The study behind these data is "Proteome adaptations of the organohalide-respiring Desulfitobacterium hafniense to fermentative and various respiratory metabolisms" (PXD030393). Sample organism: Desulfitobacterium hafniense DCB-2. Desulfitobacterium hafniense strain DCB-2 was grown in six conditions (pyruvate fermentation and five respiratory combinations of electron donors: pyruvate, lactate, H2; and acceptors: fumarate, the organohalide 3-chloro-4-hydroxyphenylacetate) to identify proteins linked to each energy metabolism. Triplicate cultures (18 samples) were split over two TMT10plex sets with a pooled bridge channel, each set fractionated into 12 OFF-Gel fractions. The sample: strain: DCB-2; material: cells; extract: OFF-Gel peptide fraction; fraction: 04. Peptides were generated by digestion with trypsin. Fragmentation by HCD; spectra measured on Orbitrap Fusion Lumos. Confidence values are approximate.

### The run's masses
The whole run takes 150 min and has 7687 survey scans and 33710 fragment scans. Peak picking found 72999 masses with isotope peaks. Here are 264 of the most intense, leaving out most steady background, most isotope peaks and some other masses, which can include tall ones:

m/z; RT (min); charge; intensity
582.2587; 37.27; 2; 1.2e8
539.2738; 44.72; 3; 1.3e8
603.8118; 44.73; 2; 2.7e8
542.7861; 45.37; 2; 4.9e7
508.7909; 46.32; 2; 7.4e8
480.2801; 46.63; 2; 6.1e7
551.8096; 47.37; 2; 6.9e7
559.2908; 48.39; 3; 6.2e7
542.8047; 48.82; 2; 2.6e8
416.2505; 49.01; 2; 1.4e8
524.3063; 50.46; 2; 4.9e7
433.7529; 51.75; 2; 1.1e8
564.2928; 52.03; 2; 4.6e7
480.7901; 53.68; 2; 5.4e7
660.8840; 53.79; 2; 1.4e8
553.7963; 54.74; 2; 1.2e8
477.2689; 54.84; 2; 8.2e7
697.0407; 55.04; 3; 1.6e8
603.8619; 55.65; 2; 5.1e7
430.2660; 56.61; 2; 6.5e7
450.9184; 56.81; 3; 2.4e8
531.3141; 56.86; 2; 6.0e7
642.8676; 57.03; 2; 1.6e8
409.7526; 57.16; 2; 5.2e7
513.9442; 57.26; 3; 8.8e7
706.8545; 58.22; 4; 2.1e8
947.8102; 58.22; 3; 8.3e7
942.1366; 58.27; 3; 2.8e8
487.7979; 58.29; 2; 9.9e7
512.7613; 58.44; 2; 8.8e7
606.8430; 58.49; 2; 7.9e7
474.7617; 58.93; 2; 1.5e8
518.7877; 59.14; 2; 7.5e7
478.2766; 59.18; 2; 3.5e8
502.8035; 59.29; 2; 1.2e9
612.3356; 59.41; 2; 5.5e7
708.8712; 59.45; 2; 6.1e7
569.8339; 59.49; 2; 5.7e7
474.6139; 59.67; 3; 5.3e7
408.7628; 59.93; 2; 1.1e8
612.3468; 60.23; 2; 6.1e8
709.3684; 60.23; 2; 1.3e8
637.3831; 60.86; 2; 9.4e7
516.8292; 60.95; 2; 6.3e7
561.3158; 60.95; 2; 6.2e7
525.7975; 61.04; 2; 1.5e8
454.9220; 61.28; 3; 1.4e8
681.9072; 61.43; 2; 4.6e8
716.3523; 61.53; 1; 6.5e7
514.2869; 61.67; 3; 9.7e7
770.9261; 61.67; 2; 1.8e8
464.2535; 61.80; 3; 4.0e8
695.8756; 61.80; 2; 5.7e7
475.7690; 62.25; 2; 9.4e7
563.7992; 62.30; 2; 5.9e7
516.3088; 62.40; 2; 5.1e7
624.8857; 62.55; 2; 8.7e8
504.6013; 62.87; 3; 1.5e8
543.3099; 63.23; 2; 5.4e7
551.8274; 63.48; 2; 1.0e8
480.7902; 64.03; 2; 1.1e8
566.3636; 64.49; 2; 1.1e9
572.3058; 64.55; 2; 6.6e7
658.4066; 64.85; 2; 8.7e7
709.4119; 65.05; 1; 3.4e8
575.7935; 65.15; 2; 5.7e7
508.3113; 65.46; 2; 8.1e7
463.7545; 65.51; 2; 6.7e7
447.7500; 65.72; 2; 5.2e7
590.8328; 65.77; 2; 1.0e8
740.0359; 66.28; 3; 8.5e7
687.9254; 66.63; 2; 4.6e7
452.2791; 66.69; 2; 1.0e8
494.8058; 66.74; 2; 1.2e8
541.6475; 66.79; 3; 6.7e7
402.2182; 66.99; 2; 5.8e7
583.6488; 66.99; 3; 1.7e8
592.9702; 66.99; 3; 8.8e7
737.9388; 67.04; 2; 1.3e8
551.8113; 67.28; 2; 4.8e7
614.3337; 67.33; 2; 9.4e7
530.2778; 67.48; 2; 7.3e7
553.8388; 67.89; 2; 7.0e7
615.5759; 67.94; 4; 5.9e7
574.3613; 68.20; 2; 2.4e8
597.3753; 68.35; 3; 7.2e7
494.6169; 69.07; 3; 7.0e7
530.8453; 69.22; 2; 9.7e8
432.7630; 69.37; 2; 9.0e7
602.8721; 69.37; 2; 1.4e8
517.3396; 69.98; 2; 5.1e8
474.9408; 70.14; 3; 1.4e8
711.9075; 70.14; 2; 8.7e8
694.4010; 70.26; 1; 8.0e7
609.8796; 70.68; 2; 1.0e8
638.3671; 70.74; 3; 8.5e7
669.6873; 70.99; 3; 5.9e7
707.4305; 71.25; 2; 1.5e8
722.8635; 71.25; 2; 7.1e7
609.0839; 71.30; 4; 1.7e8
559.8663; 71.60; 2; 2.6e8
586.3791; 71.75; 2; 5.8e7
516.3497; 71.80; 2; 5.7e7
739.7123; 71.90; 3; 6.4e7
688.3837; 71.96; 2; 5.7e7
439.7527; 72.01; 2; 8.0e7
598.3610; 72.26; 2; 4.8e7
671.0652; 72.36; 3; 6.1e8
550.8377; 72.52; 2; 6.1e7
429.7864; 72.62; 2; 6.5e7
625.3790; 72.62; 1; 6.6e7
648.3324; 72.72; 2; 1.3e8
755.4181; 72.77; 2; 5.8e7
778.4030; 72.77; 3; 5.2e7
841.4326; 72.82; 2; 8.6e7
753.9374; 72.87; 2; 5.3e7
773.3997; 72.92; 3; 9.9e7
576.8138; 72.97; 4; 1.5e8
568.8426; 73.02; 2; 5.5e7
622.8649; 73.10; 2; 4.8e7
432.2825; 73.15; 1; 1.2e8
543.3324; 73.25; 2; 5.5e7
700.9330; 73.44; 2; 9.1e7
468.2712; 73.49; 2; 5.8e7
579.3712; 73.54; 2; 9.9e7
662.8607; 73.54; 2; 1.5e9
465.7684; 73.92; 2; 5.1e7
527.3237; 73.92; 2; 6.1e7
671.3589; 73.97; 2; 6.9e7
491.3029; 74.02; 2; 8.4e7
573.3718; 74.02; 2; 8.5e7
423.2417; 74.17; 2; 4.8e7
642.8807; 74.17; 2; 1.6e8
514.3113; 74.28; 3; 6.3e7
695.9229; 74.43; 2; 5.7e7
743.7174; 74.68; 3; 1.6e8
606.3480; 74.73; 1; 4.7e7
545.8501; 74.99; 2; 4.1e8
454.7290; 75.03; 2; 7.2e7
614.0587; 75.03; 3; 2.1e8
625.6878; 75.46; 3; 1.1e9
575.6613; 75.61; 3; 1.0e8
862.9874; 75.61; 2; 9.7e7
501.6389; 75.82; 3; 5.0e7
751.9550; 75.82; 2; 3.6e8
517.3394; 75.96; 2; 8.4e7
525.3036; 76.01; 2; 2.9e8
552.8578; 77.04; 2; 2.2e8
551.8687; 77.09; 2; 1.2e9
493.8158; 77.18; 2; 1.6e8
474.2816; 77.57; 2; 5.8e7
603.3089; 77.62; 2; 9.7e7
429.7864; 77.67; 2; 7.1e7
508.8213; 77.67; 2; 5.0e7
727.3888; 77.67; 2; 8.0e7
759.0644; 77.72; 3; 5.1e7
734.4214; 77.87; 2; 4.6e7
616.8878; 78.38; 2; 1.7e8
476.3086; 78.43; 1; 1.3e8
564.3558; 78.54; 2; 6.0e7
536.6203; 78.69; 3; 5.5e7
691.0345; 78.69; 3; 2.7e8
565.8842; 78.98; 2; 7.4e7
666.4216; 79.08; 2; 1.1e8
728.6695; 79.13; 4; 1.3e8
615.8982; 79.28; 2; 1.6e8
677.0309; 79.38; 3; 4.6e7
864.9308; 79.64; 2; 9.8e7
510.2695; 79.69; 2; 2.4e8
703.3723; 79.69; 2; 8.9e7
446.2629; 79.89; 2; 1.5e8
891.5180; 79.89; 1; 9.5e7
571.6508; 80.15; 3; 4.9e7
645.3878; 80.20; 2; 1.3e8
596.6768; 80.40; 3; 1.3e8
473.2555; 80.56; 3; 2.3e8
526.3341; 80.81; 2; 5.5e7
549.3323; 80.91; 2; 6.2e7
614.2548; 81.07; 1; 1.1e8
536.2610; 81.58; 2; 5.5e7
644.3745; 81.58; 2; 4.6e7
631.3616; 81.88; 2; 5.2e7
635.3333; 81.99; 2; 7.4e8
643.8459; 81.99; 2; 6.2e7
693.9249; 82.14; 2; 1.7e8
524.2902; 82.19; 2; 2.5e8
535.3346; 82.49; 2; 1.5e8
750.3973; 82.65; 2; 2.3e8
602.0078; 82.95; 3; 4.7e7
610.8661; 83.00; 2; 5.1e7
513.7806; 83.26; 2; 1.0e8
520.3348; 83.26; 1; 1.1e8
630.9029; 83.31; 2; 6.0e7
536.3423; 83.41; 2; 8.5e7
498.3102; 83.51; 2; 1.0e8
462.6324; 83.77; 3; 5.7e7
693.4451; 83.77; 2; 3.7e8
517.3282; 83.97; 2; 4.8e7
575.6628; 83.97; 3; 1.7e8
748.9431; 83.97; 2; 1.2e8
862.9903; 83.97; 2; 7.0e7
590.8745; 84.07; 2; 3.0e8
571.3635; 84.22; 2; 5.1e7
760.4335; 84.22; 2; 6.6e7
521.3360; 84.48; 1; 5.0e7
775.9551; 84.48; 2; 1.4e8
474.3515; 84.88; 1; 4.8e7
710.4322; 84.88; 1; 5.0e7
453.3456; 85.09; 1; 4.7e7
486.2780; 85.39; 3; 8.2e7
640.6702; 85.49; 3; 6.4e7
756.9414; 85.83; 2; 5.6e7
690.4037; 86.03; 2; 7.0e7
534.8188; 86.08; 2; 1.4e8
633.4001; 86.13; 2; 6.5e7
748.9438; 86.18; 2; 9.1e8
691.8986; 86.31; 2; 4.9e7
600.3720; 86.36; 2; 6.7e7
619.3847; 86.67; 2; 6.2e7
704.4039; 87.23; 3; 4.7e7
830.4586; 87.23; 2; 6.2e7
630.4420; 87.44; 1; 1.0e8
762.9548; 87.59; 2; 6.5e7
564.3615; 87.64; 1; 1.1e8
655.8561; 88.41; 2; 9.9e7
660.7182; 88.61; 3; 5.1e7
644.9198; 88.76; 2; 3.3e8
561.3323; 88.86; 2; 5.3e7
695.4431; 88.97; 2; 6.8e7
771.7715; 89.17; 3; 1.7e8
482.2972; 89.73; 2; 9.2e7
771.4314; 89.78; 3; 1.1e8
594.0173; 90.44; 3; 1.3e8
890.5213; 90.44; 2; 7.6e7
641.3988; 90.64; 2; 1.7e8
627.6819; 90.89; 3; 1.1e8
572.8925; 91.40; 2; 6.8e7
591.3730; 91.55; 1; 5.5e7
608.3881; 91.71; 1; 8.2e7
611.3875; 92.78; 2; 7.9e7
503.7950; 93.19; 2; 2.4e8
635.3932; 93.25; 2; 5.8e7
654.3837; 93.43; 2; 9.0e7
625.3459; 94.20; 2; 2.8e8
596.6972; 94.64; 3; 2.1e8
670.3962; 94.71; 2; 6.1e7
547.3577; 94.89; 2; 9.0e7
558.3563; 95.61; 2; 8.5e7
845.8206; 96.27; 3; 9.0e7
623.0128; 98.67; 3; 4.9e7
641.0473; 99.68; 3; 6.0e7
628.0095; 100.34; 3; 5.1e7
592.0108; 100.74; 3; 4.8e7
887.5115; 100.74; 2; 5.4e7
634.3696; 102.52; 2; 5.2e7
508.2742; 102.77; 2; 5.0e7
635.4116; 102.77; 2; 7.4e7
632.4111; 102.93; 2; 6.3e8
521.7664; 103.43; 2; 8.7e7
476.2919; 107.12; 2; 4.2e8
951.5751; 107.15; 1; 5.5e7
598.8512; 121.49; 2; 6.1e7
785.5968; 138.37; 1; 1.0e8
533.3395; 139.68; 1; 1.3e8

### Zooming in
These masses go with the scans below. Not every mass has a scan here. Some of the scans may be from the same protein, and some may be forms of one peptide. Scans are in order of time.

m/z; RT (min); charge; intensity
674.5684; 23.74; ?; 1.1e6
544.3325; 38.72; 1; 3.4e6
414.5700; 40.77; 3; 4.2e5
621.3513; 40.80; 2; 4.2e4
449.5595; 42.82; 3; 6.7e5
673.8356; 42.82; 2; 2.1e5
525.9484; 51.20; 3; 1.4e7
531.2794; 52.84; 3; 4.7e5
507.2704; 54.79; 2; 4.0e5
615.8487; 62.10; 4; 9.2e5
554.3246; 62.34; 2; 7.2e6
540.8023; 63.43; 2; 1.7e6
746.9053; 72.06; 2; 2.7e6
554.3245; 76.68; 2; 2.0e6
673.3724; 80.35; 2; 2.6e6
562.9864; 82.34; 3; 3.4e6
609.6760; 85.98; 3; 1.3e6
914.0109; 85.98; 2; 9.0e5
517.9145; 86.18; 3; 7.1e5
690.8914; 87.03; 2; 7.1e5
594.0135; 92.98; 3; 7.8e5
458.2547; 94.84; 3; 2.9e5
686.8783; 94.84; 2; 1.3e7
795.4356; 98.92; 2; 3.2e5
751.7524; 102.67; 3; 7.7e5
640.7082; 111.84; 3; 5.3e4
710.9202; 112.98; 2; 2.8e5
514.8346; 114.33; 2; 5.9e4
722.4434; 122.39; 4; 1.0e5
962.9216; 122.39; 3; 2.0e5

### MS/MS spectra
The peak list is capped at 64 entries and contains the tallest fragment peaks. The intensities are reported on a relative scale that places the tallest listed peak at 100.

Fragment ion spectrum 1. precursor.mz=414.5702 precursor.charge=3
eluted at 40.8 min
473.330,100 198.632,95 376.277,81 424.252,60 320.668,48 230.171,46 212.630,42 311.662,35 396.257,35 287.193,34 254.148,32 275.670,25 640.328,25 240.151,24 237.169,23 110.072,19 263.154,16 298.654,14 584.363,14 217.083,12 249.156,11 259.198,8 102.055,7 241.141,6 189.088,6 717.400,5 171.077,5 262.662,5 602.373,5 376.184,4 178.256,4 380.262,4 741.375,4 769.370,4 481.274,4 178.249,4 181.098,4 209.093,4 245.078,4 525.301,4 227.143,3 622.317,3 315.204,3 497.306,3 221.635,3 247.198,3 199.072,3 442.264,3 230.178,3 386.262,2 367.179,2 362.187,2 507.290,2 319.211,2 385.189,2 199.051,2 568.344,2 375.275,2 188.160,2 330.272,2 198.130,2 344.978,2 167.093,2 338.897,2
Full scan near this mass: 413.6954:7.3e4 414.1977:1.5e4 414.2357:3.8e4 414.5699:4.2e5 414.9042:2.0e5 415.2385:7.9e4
What each peak is: y1 +K[TMT6plex] 376.277 | y2 +P 473.330 | y2^2 237.169 | y3 +E 602.373 | y4 +D 717.400 | b1 +[TMT6plex]-G 287.193 | b2 +H 424.252 | b2^2 212.630 | b3 +T 525.301 | b3^2 263.154 | b4 +D 640.328 | b4^2 320.668 | b5 +E 769.370 | b5^2 385.189 | y3-18 584.363 | b3-18 507.290 | b3-18^2 254.148 | b4-18 622.317 | b4-18^2 311.662 | b5-18^2 376.184 | a1 259.198 | a2 396.257 | a3 497.306 | a5 741.375 | int(TD-28) 189.088 | int(TD-18) 199.072 | int(TD) 217.083 | int(DE) 245.078 | imm(E) 102.055 | imm(H) 110.072 | intact tag 230.171
Matches: {"[TMT6plex]-GHTDEPK[TMT6plex]": "very high"}
Protein: DNA-directed RNA polymerase subunit alpha (rpoA, B8G1Z4)

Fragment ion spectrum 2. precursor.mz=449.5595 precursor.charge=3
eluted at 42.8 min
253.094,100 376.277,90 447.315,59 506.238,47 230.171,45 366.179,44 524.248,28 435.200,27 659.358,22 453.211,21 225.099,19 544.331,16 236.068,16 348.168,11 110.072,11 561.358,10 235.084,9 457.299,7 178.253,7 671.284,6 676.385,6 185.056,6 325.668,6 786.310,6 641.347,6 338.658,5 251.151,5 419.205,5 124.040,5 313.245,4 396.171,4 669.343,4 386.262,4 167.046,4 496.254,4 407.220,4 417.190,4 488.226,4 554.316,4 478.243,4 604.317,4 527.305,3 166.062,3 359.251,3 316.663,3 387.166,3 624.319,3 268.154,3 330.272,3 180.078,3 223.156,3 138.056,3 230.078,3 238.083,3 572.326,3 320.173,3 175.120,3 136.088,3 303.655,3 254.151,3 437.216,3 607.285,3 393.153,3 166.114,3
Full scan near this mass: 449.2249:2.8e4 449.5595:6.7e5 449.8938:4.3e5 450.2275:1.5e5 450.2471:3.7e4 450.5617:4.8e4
What each peak is: y1 +K[TMT6plex] 376.277 | y2 +A 447.315 | y3 +N 561.358 | y4 +D 676.385 | b2 +DH 253.094 | b3 +L 366.179 | b4 +S 453.211 | b5 +A 524.248 | b6 +M[Oxidation] 671.284 | b7 +D 786.310 | y1-17 359.251 | y3-17 544.331 | y4-17 659.358 | b2-18 235.084 | b3-18 348.168 | b4-18 435.200 | b5-18 506.238 | b6-64 607.285 | a2 225.099 | a5 496.254 | int(HL-28) 223.156 | int(DN) 230.078 | int(HL) 251.151 | imm(H) 110.072 | intact tag 230.171
Matches: {"DHLSAM[Oxidation]DNAK[TMT6plex]": "very high"}
Protein: Transposase (Dhaf_4711, B8FXV5)

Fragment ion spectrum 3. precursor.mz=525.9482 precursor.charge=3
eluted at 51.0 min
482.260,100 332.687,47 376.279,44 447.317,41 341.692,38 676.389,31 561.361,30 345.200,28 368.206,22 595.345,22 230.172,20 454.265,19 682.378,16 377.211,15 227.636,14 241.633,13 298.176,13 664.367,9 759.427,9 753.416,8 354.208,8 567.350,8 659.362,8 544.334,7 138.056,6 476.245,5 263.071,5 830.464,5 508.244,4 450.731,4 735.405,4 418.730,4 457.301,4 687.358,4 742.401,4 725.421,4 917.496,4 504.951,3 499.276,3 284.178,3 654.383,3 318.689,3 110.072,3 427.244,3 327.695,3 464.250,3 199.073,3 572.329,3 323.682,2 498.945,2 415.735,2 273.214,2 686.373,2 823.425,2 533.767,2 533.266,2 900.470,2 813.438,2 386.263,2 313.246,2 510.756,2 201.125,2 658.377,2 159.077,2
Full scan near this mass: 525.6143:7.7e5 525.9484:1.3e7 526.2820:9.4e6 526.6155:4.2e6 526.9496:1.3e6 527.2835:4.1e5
Against scan 2, this peptide measures about 229.17 Da heavier. The peaks in common include scan 2's y1, y2, y3 and y4. Moved by the same mass: scan 2's b2 to 482.260, b3 to 595.345, b4 to 682.378, b5 to 753.416.
What each peak is: y1 +K[TMT6plex] 376.279 | y2 +A 447.317 | y3 +N 561.361 | y4 +D 676.389 | y5 +M[Oxidation] 823.425 | b1 +[TMT6plex]-D 345.200 | b2 +H 482.260 | b2^2 241.633 | b3 +L 595.345 | b3^2 298.176 | b4 +S 682.378 | b4^2 341.692 | b5 +A 753.416 | b5^2 377.211 | b6^2 +M[Oxidation] 450.731 | b7^2 +D 508.244 | y3-17 544.334 | y4-18 658.377 | y4-17 659.362 | y5-64 759.427 | y6-64 830.464 | y7-64 917.496 | b2-18 464.250 | b4-18 664.367 | b4-18^2 332.687 | b5-18 735.405 | b5-18^2 368.206 | a2 454.265 | a3 567.350 | a4 654.383 | a5 725.421 | int(SA) 159.077 | int(LS) 201.125 | int(M[Oxidation]D) 263.071 | imm(H) 110.072 | intact tag 230.172
Matches: {"[TMT6plex]-DHLSAM[Oxidation]DNAK[TMT6plex]": "very high"}
Protein: Transposase (Dhaf_4711, B8FXV5)

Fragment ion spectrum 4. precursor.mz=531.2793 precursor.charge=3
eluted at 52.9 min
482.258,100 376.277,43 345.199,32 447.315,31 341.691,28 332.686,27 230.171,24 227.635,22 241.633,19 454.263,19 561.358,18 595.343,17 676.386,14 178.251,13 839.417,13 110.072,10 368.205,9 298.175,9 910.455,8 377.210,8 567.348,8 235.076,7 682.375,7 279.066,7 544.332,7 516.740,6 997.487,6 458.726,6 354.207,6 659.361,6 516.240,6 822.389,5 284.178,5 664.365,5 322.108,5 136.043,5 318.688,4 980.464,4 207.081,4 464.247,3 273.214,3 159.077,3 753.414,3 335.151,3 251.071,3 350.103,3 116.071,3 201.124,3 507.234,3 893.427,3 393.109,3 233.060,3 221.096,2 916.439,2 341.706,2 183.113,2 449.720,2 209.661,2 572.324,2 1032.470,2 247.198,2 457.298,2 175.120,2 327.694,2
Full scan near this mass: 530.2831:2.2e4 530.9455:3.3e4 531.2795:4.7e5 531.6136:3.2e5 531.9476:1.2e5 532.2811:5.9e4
Relative to scan 3, this peptide measures about 15.99 Da heavier. Shared peaks include that scan's b4, b4^2, b5, b5^2, y1, y2, y3 and y4. Moved by the same mass, divided by the ion's charge: that scan's b6^2 to 458.726, b7^2 to 516.240, y5 to 839.417.
What each peak is: y1 +K[TMT6plex] 376.277 | y2 +A 447.315 | y3 +N 561.358 | y4 +D 676.386 | y5 +M[Dioxidation] 839.417 | y6 +A 910.455 | y7 +S 997.487 | b1 +[TMT6plex]-D 345.199 | b2 +H 482.258 | b2^2 241.633 | b3 +L 595.343 | b3^2 298.175 | b4 +S 682.375 | b4^2 341.691 | b5 +A 753.414 | b5^2 377.210 | b6 +M[Dioxidation] 916.439 | b6^2 458.726 | b7^2 +D 516.240 | y3-17 544.332 | y4-17 659.361 | y5-17 822.389 | y6-17 893.427 | y7-17 980.464 | b2-18 464.247 | b4-18 664.365 | b4-18^2 332.686 | b5-18^2 368.205 | b6-18^2 449.720 | b7-18^2 507.234 | a2 454.263 | a3 567.348 | int(SA) 159.077 | int(LS-18) 183.113 | int(LS) 201.124 | int(AM[Dioxidation]-28) 207.081 | int(AM[Dioxidation]) 235.076 | int(M[Dioxidation]D-28) 251.071 | int(M[Dioxidation]D) 279.066 | int(SAM[Dioxidation]) 322.108 | int(AM[Dioxidation]D) 350.103 | int(M[Dioxidation]DN) 393.109 | imm(H) 110.072 | intact tag 230.171 | b7^2 13C 516.740
Matches: {"[TMT6plex]-DHLSAM[Dioxidation]DNAK[TMT6plex]": "high"}
Protein: Transposase (Dhaf_4711, B8FXV5)

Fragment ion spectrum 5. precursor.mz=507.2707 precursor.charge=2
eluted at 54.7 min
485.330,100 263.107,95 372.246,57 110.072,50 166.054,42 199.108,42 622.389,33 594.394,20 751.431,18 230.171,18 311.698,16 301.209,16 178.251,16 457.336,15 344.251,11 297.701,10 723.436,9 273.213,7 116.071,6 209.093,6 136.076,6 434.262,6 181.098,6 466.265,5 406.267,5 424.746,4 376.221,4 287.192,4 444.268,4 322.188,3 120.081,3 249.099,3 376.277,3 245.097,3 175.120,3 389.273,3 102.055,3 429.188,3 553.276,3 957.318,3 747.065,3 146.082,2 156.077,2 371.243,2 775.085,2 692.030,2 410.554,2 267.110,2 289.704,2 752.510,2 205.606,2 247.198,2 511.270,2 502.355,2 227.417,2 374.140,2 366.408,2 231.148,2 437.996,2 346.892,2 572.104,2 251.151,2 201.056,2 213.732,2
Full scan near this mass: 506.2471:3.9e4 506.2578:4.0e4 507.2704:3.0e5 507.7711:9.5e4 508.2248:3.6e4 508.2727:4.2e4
What each peak is: y1 +M[Oxidation] 166.054 | y2 +P 263.107 | b1 +[TMT6plex]-A 301.209 | b2 +A 372.246 | b3 +L 485.330 | b4 +H 622.389 | b4^2 311.698 | b5 +E 751.431 | b5^2 376.221 | b6^2 +P 424.746 | y2-64 199.108 | y2-18 245.097 | y3-18 374.140 | a1 273.213 | a2 344.251 | a3 457.336 | a4 594.394 | a5 723.436 | int(HE-18) 249.099 | int(LH) 251.151 | int(HE) 267.110 | int(ALH) 322.188 | imm(E) 102.055 | imm(H) 110.072 | intact tag 230.171
Matches: {"[TMT6plex]-AALHEPM[Oxidation]": "very high"}
Protein: Large ribosomal subunit protein uL1 (rplA, B8G1V1)

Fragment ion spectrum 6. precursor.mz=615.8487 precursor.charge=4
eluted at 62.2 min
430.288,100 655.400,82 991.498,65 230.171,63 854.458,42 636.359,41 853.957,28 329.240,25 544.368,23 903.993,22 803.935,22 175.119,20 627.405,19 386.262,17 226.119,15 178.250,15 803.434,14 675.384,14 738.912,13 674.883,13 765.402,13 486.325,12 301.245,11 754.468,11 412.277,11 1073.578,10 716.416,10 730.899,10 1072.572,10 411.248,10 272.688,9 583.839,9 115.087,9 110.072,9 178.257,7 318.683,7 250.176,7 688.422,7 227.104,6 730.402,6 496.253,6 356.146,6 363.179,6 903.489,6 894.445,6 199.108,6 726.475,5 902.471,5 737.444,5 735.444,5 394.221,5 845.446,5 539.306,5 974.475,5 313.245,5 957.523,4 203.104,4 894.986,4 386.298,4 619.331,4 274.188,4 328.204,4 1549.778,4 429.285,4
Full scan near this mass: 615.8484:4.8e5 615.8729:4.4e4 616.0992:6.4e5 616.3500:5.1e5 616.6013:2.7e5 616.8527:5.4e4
What each peak is: y1 +R 175.119 | y2 +V 274.188 | y3 +H 411.248 | y4 +Q 539.306 | y5 +P 636.359 | y5^2 318.683 | y6 +E 765.402 | y7 +E 894.445 | y8 +P 991.498 | y8^2 496.253 | y9^2 +K[TMT6plex] 674.883 | y10^2 +Q 738.912 | y11^2 +E 803.434 | y12^2 +T 853.957 | y13^2 +V 903.489 | b1 +[TMT6plex]-V 329.240 | b2 +T 430.288 | b4 +PQ 655.400 | b5 +V 754.468 | b9^2 735.444 | y3-17 394.221 | y5-17 619.331 | y8-17 974.475 | y10-17^2 730.402 | y12-17^2 845.446 | y13-17^2 894.986 | b2-18 412.277 | b5-17 737.444 | a1 301.245 | a4 627.405 | a5 726.475 | int(TP) 199.108 | int(PQ) 226.119 | int(PE) 227.104 | int(PEE) 356.146 | int(PQH) 363.179 | int(QK[TMT6plex]) 486.325 | int(TEQK[TMT6plex]) 716.416 | imm(H) 110.072 | intact tag 230.171 | y9^2 13C 675.384 | y10-17^2 13C 730.899 | y11^2 13C 803.935 | y12^2 13C 854.458
Matches: {"[TMT6plex]-VTPQVTEQK[TMT6plex]PEEPQHVR": "very high"}
Protein: Protein translocase subunit SecA (secA, Q24MT3)

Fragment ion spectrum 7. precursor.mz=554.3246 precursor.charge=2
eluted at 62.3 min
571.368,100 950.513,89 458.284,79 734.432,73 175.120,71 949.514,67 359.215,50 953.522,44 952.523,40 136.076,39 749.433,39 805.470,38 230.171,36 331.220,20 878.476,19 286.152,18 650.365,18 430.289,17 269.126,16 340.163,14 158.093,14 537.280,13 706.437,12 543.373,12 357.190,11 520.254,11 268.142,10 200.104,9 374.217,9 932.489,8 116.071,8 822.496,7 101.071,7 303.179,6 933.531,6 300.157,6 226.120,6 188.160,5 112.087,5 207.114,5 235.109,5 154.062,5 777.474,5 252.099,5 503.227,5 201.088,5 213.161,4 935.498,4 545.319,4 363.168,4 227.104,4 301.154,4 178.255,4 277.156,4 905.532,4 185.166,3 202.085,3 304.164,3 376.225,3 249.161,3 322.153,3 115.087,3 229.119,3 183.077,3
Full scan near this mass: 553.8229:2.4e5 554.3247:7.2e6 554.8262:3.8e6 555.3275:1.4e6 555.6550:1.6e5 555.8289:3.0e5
What each peak is: y1 +R 175.120 | y2 +Q 303.179 | y3 +A 374.217 | y4 +Y 537.280 | y5 +I 650.365 | y6 +V 749.433 | b1 +[TMT6plex]-E 359.215 | b2 +V 458.284 | b3 +I 571.368 | b4 +Y 734.432 | b5 +A 805.470 | b6 +Q 933.531 | y1-17 158.093 | y2-17 286.152 | y3-17 357.190 | y4-17 520.254 | a1 331.220 | a2 430.289 | a3 543.373 | a4 706.437 | a5 777.474 | a6 905.532 | precursor-18^2 545.319 | int(VI-28) 185.166 | int(AQ) 200.104 | int(YA-28) 207.114 | int(VI) 213.161 | int(YA) 235.109 | int(IY-28) 249.161 | int(IY) 277.156 | int(YAQ) 363.168 | int(VIY) 376.225 | imm(Q) 101.071 | imm(R-17) 112.087 | imm(Y) 136.076 | intact tag 230.171
Matches: {"[TMT6plex]-EVIYAQR": "very high"}
Protein: Protein translocase subunit SecA (secA, Q24MT3)

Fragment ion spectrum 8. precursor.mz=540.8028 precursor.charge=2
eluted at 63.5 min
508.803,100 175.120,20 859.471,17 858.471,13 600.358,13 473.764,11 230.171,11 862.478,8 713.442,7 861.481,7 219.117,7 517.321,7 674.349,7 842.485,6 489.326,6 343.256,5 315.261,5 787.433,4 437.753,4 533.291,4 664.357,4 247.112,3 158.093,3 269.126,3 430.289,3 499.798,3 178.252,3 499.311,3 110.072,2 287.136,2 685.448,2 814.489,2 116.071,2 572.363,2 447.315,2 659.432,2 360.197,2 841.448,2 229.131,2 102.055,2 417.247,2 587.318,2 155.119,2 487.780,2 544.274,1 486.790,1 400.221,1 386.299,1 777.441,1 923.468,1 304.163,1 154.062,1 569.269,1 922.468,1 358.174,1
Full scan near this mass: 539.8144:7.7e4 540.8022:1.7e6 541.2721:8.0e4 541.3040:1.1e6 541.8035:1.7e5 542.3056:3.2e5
What each peak is: y1 +R 175.120 | y2 +E 304.163 | y3 +L 417.247 | b1 +[TMT6plex]-L 343.256 | b2 +S 430.289 | b3 +S 517.321 | b4 +M[Oxidation] 664.357 | b5 +L 777.441 | y1-17 158.093 | y2-17 287.136 | y3-17 400.221 | y5-64 587.318 | y6-64 674.349 | b3-18 499.311 | b4-64 600.358 | b5-64 713.442 | b6-64 842.485 | a1 315.261 | a3 489.326 | precursor-64^2 508.803 | imm(E) 102.055 | intact tag 230.171
Matches: {"[TMT6plex]-LSSM[Oxidation]LER": "very high"}
Protein: Protein translocase subunit SecA (secA, Q24MT3)

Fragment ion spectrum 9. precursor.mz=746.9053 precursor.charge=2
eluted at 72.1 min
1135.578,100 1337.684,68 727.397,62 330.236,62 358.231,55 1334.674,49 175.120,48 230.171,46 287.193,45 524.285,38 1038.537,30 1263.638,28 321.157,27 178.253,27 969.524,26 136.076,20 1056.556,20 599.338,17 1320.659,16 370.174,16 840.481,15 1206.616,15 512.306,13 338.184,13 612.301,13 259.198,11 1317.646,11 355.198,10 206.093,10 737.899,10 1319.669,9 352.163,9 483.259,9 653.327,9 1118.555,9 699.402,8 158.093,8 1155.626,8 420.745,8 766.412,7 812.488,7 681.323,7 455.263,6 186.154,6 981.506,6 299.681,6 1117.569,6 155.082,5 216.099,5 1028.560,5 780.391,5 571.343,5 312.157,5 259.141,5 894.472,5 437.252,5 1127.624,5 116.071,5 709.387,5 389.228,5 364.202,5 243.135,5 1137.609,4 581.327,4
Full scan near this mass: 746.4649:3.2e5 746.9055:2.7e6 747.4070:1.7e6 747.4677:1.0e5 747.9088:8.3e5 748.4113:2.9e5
What each peak is: y1 +R 175.120 | y2 +Y 338.184 | y3 +V 437.252 | y4 +S 524.285 | y5 +E 653.327 | y6 +L 766.412 | y7 +Q 894.472 | y8 +S 981.506 | y10 +PG 1135.578 | y11 +A 1206.616 | b1 +[TMT6plex]-G 287.193 | b2 +A 358.231 | b4 +PG 512.306 | b5 +S 599.338 | b6 +Q 727.397 | b7 +L 840.481 | b8 +E 969.524 | b9 +S 1056.556 | b10 +V 1155.626 | y1-17 158.093 | y2-17 321.157 | y10-18 1117.569 | y10-17 1118.555 | b5-18 581.327 | b6-18 709.387 | b10-18 1137.609 | a1 259.198 | a2 330.236 | a5 571.343 | a6 699.402 | a7 812.488 | a9 1028.560 | a10 1127.624 | precursor-18^2 737.899 | int(PG) 155.082 | int(SQ) 216.099 | int(LE) 243.135 | int(PGSQ) 370.174 | int(PGSQL) 483.259 | int(PGSQLE) 612.301 | imm(Y) 136.076 | intact tag 230.171
Matches: {"[TMT6plex]-GAPGSQLESVYR": "very high"}
Protein: Cobyrinic acid ac-diamide synthase (Dhaf_2799, B8FXA4)

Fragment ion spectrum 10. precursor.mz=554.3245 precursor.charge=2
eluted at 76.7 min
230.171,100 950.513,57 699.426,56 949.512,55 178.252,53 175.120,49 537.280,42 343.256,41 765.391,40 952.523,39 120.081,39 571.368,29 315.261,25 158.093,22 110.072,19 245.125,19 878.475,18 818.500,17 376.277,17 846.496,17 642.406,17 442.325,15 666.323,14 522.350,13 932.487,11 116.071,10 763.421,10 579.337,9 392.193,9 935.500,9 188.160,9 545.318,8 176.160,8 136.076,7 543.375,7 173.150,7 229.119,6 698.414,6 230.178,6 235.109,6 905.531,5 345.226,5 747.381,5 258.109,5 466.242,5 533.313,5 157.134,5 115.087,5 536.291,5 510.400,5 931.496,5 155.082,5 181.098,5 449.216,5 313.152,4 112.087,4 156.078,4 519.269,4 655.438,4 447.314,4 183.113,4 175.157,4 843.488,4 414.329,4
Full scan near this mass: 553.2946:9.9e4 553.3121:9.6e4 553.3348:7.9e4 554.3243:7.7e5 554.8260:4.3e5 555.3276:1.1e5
What each peak is: y1 +R 175.120 | y4 +GFS 466.242 | y5 +A 537.280 | y6 +E 666.323 | y7 +V 765.391 | b1 +[TMT6plex]-L 343.256 | b2 +V 442.325 | b3 +E 571.368 | b4 +A 642.406 | b5 +G 699.426 | b6 +F 846.496 | y1-17 158.093 | y2-17 245.125 | y3-17 392.193 | y4-17 449.216 | y5-18 519.269 | y7-18 747.381 | a1 315.261 | a2 414.329 | a3 543.375 | a6 818.500 | precursor-18^2 545.318 | int(VE) 229.119 | int(FS) 235.109 | int(EAG) 258.109 | imm(R-17) 112.087 | imm(F) 120.081 | intact tag 230.171
Matches: {"[TMT6plex]-LVEAGFSR": "very high"}
Protein: dTDP-4-dehydrorhamnose reductase (Dhaf_4467, B8FVR8)

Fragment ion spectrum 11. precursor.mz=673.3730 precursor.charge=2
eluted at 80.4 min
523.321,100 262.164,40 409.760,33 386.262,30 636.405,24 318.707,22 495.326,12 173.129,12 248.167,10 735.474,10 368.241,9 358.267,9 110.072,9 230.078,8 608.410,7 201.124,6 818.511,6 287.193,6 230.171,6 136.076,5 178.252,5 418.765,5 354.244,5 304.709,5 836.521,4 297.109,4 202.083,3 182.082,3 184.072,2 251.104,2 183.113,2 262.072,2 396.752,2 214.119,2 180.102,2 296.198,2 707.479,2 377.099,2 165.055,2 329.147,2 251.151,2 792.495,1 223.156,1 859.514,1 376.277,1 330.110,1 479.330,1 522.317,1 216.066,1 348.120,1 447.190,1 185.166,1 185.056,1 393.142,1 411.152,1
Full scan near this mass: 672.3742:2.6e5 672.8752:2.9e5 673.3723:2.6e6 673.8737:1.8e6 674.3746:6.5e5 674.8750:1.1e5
What each peak is: y1 +Y 182.082 | y2 +D 297.109 | y3 +N 411.152 | b1 +[TMT6plex]-G 287.193 | b2 +V 386.262 | b3 +H 523.321 | b4 +I 636.405 | b5 +V 735.474 | b5^2 368.241 | b6 +T 836.521 | b6^2 418.765 | y3-18 393.142 | b6-18 818.511 | b6-18^2 409.760 | a2 358.267 | a3 495.326 | a4 608.410 | a5 707.479 | int(VT-28) 173.129 | int(VT-18) 183.113 | int(VT) 201.124 | int(ND-28) 202.083 | int(VN) 214.119 | int(HI-28) 223.156 | int(ND) 230.078 | int(HI) 251.151 | int(VND) 329.147 | imm(H) 110.072 | imm(Y) 136.076 | intact tag 230.171
Matches: {"[TMT6plex]-GVHIVTVNDY": "very high"}
Protein: Protein translocase subunit SecA (secA, Q24MT3)

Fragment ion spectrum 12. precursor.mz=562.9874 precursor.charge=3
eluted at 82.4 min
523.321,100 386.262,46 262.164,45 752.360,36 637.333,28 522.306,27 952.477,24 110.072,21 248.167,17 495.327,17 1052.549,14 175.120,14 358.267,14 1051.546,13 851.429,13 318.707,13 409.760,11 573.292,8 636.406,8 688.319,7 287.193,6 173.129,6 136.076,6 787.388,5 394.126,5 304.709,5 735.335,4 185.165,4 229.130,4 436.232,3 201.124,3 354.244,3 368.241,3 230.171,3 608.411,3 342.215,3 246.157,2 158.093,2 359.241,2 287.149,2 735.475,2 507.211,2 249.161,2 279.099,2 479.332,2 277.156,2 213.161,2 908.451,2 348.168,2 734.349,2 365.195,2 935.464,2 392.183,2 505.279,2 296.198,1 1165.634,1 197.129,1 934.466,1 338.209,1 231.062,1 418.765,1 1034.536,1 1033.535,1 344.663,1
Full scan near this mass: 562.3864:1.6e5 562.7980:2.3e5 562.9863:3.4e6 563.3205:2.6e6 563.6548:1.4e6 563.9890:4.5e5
Relative to scan 11, the neutral mass is about 341.21 Da heavier. Shared peaks include that scan's b1, b2, b3, b4, b5, b5^2 and b6^2. Shifted by that mass: that scan's y3 to 752.360 (y6 here).
What each peak is: y1 +R 175.120 | y2 +A 246.157 | y3 +L 359.241 | y4 +Y 522.306 | y5 +D 637.333 | y6 +N[Deamidated] 752.360 | y7 +V 851.429 | y8 +T 952.477 | y9 +V 1051.546 | b1 +[TMT6plex]-G 287.193 | b2 +V 386.262 | b3 +H 523.321 | b3^2 262.164 | b4 +I 636.406 | b4^2 318.707 | b5 +V 735.475 | b5^2 368.241 | b6^2 +T 418.765 | y1-17 158.093 | y2-17 229.130 | y3-17 342.215 | y4-17 505.279 | y6-18 734.349 | y6-17 735.335 | y8-18 934.466 | y9-18 1033.535 | b6-18^2 409.760 | a2 358.267 | a3 495.327 | a4 608.411 | int(VT-28) 173.129 | int(IV-28) 185.165 | int(VT) 201.124 | int(IV) 213.161 | int(N[Deamidated]D) 231.062 | int(YL-28) 249.161 | int(YL) 277.156 | int(DY) 279.099 | int(DYL) 392.183 | int(N[Deamidated]DY) 394.126 | int(N[Deamidated]DYL) 507.211 | imm(H) 110.072 | imm(Y) 136.076 | intact tag 230.171 | y8-18 13C 935.464 | y9-18 13C 1034.536 | y9 13C 1052.549
Matches: {"[TMT6plex]-GVHIVTVN[Deamidated]DYLAR": "very high"}
Protein: Protein translocase subunit SecA (secA, Q24MT3)

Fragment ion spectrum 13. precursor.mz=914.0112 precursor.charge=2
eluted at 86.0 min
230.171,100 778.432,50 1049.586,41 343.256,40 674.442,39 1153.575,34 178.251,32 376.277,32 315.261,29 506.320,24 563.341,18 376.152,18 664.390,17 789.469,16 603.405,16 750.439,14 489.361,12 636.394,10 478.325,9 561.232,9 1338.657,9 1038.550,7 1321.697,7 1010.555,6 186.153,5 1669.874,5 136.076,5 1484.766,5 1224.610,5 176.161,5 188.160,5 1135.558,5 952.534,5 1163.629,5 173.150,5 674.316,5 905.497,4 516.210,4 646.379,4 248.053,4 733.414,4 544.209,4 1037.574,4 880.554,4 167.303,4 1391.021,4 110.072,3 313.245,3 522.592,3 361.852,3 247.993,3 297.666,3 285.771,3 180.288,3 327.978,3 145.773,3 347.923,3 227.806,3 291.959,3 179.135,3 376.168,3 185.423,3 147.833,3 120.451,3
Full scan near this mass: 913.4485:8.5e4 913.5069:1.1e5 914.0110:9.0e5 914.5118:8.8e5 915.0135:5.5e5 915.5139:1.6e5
What each peak is: y1 +K[TMT6plex] 376.277 | y2 +I 489.361 | y3 +N 603.405 | y4 +A 674.442 | y5 +D 789.469 | y6 +Y 952.534 | y7 +P 1049.586 | y8 +N 1163.629 | y10 +GT 1321.697 | y11 +Y 1484.766 | b1 +[TMT6plex]-L 343.256 | b2 +Y 506.320 | b3 +G 563.341 | b4 +T 664.390 | b5 +N 778.432 | b7 +PY 1038.550 | b8 +D 1153.575 | b9 +A 1224.610 | b10 +N 1338.657 | b4-18 646.379 | b8-18 1135.558 | a1 315.261 | a2 478.325 | a4 636.394 | a5 750.439 | a7 1010.555 | precursor-17^2 905.497 | int(PYD) 376.152 | int(PYDAN) 561.232 | int(PYDANI) 674.316 | imm(Y) 136.076 | intact tag 230.171
Matches: {"[TMT6plex]-LYGTNPYDANIK[TMT6plex]": "very high"}
Protein: Putative cell wall binding repeat 2-containing protein (Dhaf_4482, B8FWI5)

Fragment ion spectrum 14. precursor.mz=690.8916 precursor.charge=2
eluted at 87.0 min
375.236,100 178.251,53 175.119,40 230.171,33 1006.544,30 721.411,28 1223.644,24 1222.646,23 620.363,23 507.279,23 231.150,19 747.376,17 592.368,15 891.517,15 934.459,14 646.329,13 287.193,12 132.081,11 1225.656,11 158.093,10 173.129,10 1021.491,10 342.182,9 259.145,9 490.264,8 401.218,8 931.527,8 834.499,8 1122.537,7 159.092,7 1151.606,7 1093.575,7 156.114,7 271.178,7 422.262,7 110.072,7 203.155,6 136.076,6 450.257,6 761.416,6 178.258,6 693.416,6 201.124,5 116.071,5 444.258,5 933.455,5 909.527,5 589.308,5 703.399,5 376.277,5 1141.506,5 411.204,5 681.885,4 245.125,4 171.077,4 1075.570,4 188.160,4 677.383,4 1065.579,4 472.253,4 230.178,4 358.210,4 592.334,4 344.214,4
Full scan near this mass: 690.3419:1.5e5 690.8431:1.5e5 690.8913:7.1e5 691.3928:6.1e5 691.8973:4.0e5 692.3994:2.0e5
What each peak is: y1 +R 175.119 | y3 +SL 375.236 | y4 +N[Deamidated] 490.264 | y7 +TLG 761.416 | y9 +GI 931.527 | b1 +[TMT6plex]-G 287.193 | b2 +Y 450.257 | b3 +G 507.279 | b4 +I 620.363 | b5 +T 721.411 | b6 +L 834.499 | b7 +G 891.517 | b8 +N[Deamidated] 1006.544 | b9 +S 1093.575 | y1-17 158.093 | y2-17 271.178 | y3-17 358.210 | y4-18 472.253 | b5-18 703.399 | b9-18 1075.570 | a2 422.262 | a4 592.368 | a5 693.416 | a9 1065.579 | precursor-18^2 681.885 | int(SL-28) 173.129 | int(SL) 201.124 | imm(Y) 136.076 | intact tag 230.171
Matches: {"[TMT6plex]-GYGITLGN[Deamidated]SLR": "very high"}
Protein: DNA-directed RNA polymerase subunit alpha (rpoA, B8G1Z4)

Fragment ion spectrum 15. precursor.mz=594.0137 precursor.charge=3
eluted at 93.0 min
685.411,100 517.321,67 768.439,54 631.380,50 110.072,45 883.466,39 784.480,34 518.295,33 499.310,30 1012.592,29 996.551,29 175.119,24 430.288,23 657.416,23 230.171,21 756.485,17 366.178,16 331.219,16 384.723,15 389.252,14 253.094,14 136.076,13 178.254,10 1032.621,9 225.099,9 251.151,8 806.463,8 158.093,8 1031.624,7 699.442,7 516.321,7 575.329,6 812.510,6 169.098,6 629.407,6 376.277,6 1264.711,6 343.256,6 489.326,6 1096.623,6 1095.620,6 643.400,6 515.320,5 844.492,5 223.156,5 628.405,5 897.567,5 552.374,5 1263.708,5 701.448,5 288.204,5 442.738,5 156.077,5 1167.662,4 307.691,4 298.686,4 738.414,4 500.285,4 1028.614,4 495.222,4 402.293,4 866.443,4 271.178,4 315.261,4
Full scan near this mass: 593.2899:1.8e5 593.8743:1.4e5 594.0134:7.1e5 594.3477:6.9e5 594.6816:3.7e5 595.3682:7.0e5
What each peak is: y1 +R 175.119 | y2 +L 288.204 | y3 +T 389.252 | y4 +E 518.295 | y5 +L 631.380 | y6 +H 768.439 | y6^2 384.723 | y7 +D 883.466 | y8 +L 996.551 | y9 +V 1095.620 | y11 +PA 1263.708 | b1 +[TMT6plex]-T 331.219 | b2 +V 430.288 | b3 +S 517.321 | b5 +PA 685.411 | b6 +V 784.480 | b7 +L 897.567 | b8 +D 1012.592 | b9^2 +H 575.329 | y1-17 158.093 | y2-17 271.178 | y4-18 500.285 | y7-17 866.443 | b3-18 499.310 | a2 402.293 | a3 489.326 | a5 657.416 | a6 756.485 | int(PA) 169.098 | int(HL-28) 223.156 | int(DH-28) 225.099 | int(HL) 251.151 | int(DH) 253.094 | int(LDH) 366.178 | int(DHLE) 495.222 | imm(H) 110.072 | intact tag 230.171 | y9 13C 1096.623 | y11 13C 1264.711
Matches: {"[TMT6plex]-TVSPAVLDHLETLR": "very high"}
Protein: Formylmethanofuran dehydrogenase subunit E region (Dhaf_2992, B8FYU2)

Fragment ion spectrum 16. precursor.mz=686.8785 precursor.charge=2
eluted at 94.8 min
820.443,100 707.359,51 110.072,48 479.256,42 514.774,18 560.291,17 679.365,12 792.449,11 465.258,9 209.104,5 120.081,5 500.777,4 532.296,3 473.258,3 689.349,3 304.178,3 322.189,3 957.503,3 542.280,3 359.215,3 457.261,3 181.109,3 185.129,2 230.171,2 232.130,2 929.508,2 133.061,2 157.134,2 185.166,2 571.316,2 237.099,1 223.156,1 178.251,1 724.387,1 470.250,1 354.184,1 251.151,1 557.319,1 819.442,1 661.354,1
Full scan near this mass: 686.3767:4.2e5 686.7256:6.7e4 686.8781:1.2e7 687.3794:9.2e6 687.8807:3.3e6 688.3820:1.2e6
What each peak is: y1 +N 133.061 | y2 +V 232.130 | b1 +[TMT6plex]-E 359.215 | b2 +N 473.258 | b3 +S 560.291 | b4 +F 707.359 | b5 +L 820.443 | b6 +H 957.503 | b6^2 479.256 | b7^2 +A 514.774 | b8^2 +L 571.316 | b3-18 542.280 | b4-18 689.349 | b6-18^2 470.250 | a3 532.296 | a4 679.365 | a5 792.449 | a6 929.508 | int(AL-28) 157.134 | int(HA-28) 181.109 | int(AL) 185.129 | int(HA) 209.104 | int(LH-28) 223.156 | int(LH) 251.151 | int(LHA) 322.189 | imm(H) 110.072 | imm(F) 120.081 | intact tag 230.171
Matches: {"[TMT6plex]-ENSFLHALVN": "very high"}
Protein: Cobyrinic acid ac-diamide synthase (Dhaf_2799, B8FXA4)

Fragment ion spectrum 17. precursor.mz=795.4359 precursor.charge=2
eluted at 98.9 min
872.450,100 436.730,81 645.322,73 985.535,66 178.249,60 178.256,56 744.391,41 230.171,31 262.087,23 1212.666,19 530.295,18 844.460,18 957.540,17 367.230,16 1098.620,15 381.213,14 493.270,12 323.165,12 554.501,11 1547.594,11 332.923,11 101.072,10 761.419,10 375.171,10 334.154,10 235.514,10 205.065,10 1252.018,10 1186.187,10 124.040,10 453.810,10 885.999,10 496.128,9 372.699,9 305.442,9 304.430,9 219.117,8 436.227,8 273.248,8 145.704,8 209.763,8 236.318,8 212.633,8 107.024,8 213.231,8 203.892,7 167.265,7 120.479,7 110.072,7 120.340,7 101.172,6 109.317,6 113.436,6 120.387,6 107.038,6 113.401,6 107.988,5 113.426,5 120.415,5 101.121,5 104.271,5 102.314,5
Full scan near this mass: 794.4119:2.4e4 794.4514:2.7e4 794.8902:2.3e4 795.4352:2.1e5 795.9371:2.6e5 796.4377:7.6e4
What each peak is: b1 +[TMT6plex]-H 367.230 | b2 +Y 530.295 | b3 +D 645.322 | b4 +V 744.391 | b5 +Q 872.450 | b6 +L 985.535 | b6^2 493.270 | b7 +I 1098.620 | b9 +GG 1212.666 | a5 844.460 | a6 957.540 | int(GGM[Oxidation]) 262.087 | int(IGGM[Oxidation]) 375.171 | imm(Q) 101.072 | imm(H) 110.072 | intact tag 230.171
Matches: {"[TMT6plex]-HYDVQLIGGM[Oxidation]VL": "very high"}
Protein: Protein translocase subunit SecA (secA, Q24MT3)

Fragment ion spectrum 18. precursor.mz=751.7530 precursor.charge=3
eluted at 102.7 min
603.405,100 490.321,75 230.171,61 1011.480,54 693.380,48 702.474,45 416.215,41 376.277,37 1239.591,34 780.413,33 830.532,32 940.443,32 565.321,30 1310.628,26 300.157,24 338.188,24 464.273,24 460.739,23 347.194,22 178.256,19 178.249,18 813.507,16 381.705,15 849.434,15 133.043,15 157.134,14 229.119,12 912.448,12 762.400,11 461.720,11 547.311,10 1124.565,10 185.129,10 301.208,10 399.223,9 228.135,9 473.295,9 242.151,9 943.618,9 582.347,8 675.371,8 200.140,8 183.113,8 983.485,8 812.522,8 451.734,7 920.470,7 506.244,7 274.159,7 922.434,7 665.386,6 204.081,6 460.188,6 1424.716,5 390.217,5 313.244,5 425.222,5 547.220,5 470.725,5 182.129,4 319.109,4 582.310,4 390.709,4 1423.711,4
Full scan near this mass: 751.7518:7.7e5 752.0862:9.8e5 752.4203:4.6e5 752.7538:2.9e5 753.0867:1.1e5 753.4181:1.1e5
What each peak is: y1 +K[TMT6plex] 376.277 | y2 +N 490.321 | y3 +L 603.405 | y4 +V 702.474 | y5 +Q 830.532 | y6 +I 943.618 | b1 +[TMT6plex]-A 301.208 | b2 +Y 464.273 | b3 +T 565.321 | b4 +Q 693.380 | b5 +S 780.413 | b6 +C[Carbamidomethyl] 940.443 | b7 +A 1011.480 | b8 +L 1124.565 | b9 +D 1239.591 | b10 +A 1310.628 | b11 +I 1423.711 | y2-17 473.295 | y5-17 813.507 | b3-18 547.311 | b4-18 675.371 | b5-18 762.400 | b6-18 922.434 | a4 665.386 | a6 912.448 | a7 983.485 | int(AL-28) 157.134 | int(AL) 185.129 | int(QV-28) 200.140 | int(QV) 228.135 | int(LD) 229.119 | int(IQ) 242.151 | int(ALD) 300.157 | int(SC[Carbamidomethyl]A) 319.109 | int(C[Carbamidomethyl]ALD) 460.188 | imm(C(cam)) 133.043 | intact tag 230.171 | b11 13C 1424.716
Matches: {"[TMT6plex]-AYTQSC[Carbamidomethyl]ALDAIQVLNK[TMT6plex]": "very high"}
Protein: Formylmethanofuran dehydrogenase subunit E region (Dhaf_2992, B8FYU2)

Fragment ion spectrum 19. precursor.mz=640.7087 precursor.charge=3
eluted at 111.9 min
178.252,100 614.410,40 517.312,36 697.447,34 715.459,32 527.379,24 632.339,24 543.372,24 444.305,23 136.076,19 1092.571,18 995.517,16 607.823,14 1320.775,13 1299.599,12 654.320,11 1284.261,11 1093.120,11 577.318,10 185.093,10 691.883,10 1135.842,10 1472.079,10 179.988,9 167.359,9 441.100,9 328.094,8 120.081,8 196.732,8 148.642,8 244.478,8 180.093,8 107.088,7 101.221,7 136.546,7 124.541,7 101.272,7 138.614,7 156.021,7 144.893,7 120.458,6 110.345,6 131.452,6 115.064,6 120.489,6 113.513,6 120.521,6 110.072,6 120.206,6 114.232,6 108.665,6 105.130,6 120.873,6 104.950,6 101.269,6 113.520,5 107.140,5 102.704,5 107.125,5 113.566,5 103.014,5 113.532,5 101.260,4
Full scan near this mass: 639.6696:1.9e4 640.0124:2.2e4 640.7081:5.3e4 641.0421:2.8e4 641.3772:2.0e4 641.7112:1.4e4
What each peak is: y5 517.312 | y6 +N[Deamidated] 632.339 | y9 +SYL 995.517 | y10 +P 1092.571 | b2 +[TMT6plex]-TL 444.305 | b3 +V 543.372 | b4 +A 614.410 | b5 +T 715.459 | b5-18 697.447 | imm(Y) 136.076
Matches: {"[TMT6plex]-TLVATLPSYLN[Deamidated]ALTGR": "very high"}
Protein: Protein translocase subunit SecA (secA, Q24MT3)

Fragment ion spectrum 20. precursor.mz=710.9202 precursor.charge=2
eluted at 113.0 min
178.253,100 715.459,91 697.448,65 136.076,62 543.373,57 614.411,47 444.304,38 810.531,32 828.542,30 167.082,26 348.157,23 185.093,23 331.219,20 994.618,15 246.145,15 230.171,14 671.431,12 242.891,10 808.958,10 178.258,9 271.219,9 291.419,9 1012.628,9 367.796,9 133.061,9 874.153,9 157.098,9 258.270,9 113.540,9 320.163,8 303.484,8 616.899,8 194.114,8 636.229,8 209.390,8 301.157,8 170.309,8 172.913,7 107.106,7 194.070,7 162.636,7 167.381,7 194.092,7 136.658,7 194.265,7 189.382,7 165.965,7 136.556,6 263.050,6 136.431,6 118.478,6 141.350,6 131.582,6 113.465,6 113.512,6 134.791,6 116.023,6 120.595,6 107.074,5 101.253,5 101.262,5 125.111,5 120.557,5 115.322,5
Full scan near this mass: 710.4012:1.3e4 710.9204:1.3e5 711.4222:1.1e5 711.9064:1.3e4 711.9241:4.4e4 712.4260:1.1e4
Against scan 19, the neutral mass is about 499.28 Da lighter. Recurring here: scan 19's b2, b3, b4 and b5. Shifted by that mass: scan 19's y6 to 133.061 (y1 here).
What each peak is: y1 +N 133.061 | y2 +L 246.145 | b1 +[TMT6plex]-T 331.219 | b2 +L 444.304 | b3 +V 543.373 | b4 +A 614.411 | b5 +T 715.459 | b6 +L 828.542 | b8 +PS 1012.628 | b5-18 697.448 | b6-18 810.531 | b8-18 994.618 | int(PS-28) 157.098 | int(PS-18) 167.082 | int(PS) 185.093 | int(PSY) 348.157 | imm(Y) 136.076 | intact tag 230.171
Matches: {"[TMT6plex]-TLVATLPSYLN": "very high"}
Protein: Protein translocase subunit SecA (secA, Q24MT3)

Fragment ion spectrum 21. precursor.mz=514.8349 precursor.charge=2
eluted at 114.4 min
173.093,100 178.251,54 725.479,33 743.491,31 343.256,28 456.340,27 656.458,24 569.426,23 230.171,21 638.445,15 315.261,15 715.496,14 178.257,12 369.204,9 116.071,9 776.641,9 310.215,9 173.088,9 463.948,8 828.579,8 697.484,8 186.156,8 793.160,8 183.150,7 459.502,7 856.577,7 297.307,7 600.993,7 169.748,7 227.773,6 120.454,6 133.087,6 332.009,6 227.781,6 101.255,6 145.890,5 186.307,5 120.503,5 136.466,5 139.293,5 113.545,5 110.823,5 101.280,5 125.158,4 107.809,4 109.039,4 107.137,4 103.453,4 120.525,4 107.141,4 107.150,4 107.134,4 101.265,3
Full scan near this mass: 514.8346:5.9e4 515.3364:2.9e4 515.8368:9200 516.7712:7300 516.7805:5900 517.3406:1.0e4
What each peak is: y2 +PG 173.093 | b1 +[TMT6plex]-I 343.256 | b2 +L 456.340 | b3 +L 569.426 | b4 +S 656.458 | b5 +S 743.491 | b6 +L 856.577 | b4-18 638.445 | b5-18 725.479 | a1 315.261 | a5 715.496 | a6 828.579 | intact tag 230.171
Matches: {"[TMT6plex]-ILLSSLPG": "very high"}
Protein: DNA-directed RNA polymerase subunit alpha (rpoA, B8G1Z4)

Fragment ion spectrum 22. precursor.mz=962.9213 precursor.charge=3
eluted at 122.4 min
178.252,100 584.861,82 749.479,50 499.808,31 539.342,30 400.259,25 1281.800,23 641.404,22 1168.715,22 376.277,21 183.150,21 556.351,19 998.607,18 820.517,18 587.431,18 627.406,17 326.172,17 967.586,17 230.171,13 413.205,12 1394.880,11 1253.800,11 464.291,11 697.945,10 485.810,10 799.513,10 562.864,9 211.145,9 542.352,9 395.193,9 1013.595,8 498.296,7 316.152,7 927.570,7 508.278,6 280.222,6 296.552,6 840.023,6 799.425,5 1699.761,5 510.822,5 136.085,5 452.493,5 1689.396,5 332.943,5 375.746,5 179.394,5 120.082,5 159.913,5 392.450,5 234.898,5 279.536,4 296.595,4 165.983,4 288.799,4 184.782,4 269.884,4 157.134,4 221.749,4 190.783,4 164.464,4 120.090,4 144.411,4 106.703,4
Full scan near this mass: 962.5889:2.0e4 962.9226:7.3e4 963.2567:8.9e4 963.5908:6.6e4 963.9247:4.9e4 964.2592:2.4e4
What each peak is: y1 +K[TMT6plex] 376.277 | y2 +Y 539.342 | y4 +PI 749.479 | y5 +A 820.517 | y6 +F 967.586 | b1 +[TMT6plex]-K[TMT6plex] 587.431 | b3 +PD 799.513 | b3^2 400.259 | b4 +Q 927.570 | b4^2 464.291 | b5 +A 998.607 | b5^2 499.808 | b6^2 +I 556.351 | b7 +G 1168.715 | b7^2 584.861 | b8 +I 1281.800 | b8^2 641.404 | b9 +I 1394.880 | b9^2 697.945 | a8 1253.800 | int(IP-28) 183.150 | int(IP) 211.145 | int(IDS) 316.152 | int(PID) 326.172 | int(PIDS) 413.205 | imm(F) 120.082 | intact tag 230.171
Matches: {"[TMT6plex]-K[TMT6plex]PDQAIGIIPIDSIFAPIYK[TMT6plex]": "very high"}
Protein: DNA-directed RNA polymerase subunit alpha (rpoA, B8G1Z4)

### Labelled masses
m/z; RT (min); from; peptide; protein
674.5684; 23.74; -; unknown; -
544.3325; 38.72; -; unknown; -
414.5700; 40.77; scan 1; [TMT6plex]-GHTDEPK[TMT6plex]; rpoA
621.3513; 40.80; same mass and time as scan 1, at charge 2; [TMT6plex]-GHTDEPK[TMT6plex]; rpoA
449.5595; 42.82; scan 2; DHLSAM[Oxidation]DNAK[TMT6plex]; Transposase (B8FXV5)
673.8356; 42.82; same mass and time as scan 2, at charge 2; DHLSAM[Oxidation]DNAK[TMT6plex]; Transposase (B8FXV5)
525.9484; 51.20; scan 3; [TMT6plex]-DHLSAM[Oxidation]DNAK[TMT6plex]; Transposase (B8FXV5)
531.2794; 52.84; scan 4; [TMT6plex]-DHLSAM[Dioxidation]DNAK[TMT6plex]; Transposase (B8FXV5)
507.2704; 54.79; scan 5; [TMT6plex]-AALHEPM[Oxidation]; rplA
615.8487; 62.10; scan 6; [TMT6plex]-VTPQVTEQK[TMT6plex]PEEPQHVR; secA
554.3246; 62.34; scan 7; [TMT6plex]-EVIYAQR; secA
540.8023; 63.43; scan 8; [TMT6plex]-LSSM[Oxidation]LER; secA
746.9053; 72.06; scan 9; [TMT6plex]-GAPGSQLESVYR; Cobyrinic acid ac-diamide synthase (B8FXA4)
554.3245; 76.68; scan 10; [TMT6plex]-LVEAGFSR; dTDP-4-dehydrorhamnose reductase (B8FVR8)
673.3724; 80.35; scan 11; [TMT6plex]-GVHIVTVNDY; secA
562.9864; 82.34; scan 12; [TMT6plex]-GVHIVTVN[Deamidated]DYLAR; secA
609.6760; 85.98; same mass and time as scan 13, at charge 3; [TMT6plex]-LYGTNPYDANIK[TMT6plex]; Putative cell wall binding repeat 2-containing protein (B8FWI5)
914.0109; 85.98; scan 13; [TMT6plex]-LYGTNPYDANIK[TMT6plex]; Putative cell wall binding repeat 2-containing protein (B8FWI5)
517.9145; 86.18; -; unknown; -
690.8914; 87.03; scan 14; [TMT6plex]-GYGITLGN[Deamidated]SLR; rpoA
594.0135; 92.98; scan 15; [TMT6plex]-TVSPAVLDHLETLR; Formylmethanofuran dehydrogenase subunit E region (B8FYU2)
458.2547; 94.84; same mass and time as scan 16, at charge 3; [TMT6plex]-ENSFLHALVN; Cobyrinic acid ac-diamide synthase (B8FXA4)
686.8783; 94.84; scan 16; [TMT6plex]-ENSFLHALVN; Cobyrinic acid ac-diamide synthase (B8FXA4)
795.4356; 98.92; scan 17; [TMT6plex]-HYDVQLIGGM[Oxidation]VL; secA
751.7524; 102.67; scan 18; [TMT6plex]-AYTQSC[Carbamidomethyl]ALDAIQVLNK[TMT6plex]; Formylmethanofuran dehydrogenase subunit E region (B8FYU2)
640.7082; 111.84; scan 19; [TMT6plex]-TLVATLPSYLN[Deamidated]ALTGR; secA
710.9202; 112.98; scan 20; [TMT6plex]-TLVATLPSYLN; secA
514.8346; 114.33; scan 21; [TMT6plex]-ILLSSLPG; rpoA
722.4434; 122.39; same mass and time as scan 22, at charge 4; [TMT6plex]-K[TMT6plex]PDQAIGIIPIDSIFAPIYK[TMT6plex]; rpoA
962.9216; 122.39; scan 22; [TMT6plex]-K[TMT6plex]PDQAIGIIPIDSIFAPIYK[TMT6plex]; rpoA

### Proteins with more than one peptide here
- Scans 1, 14, 21 and 22: 4 peptides of DNA-directed RNA polymerase subunit alpha (rpoA, B8G1Z4). These scans cover residues 31-41, 43-50, 89-95 and 156-175 of its 315 residues.
- Scans 6, 7, 8, 11, 12, 17, 19 and 20: 8 peptides of Protein translocase subunit SecA (secA, Q24MT3). These scans cover residues 80-91, 106-134, 444-450, 607-613 and 777-793 of its 834 residues.
- Scans 9 and 16: 2 peptides of Cobyrinic acid ac-diamide synthase (Dhaf_2799, B8FXA4). These scans cover residues 116-125 and 236-247 of its 255 residues.
- Scans 15 and 18: 2 peptides of Formylmethanofuran dehydrogenase subunit E region (Dhaf_2992, B8FYU2). These scans cover residues 50-65 and 97-110 of its 152 residues.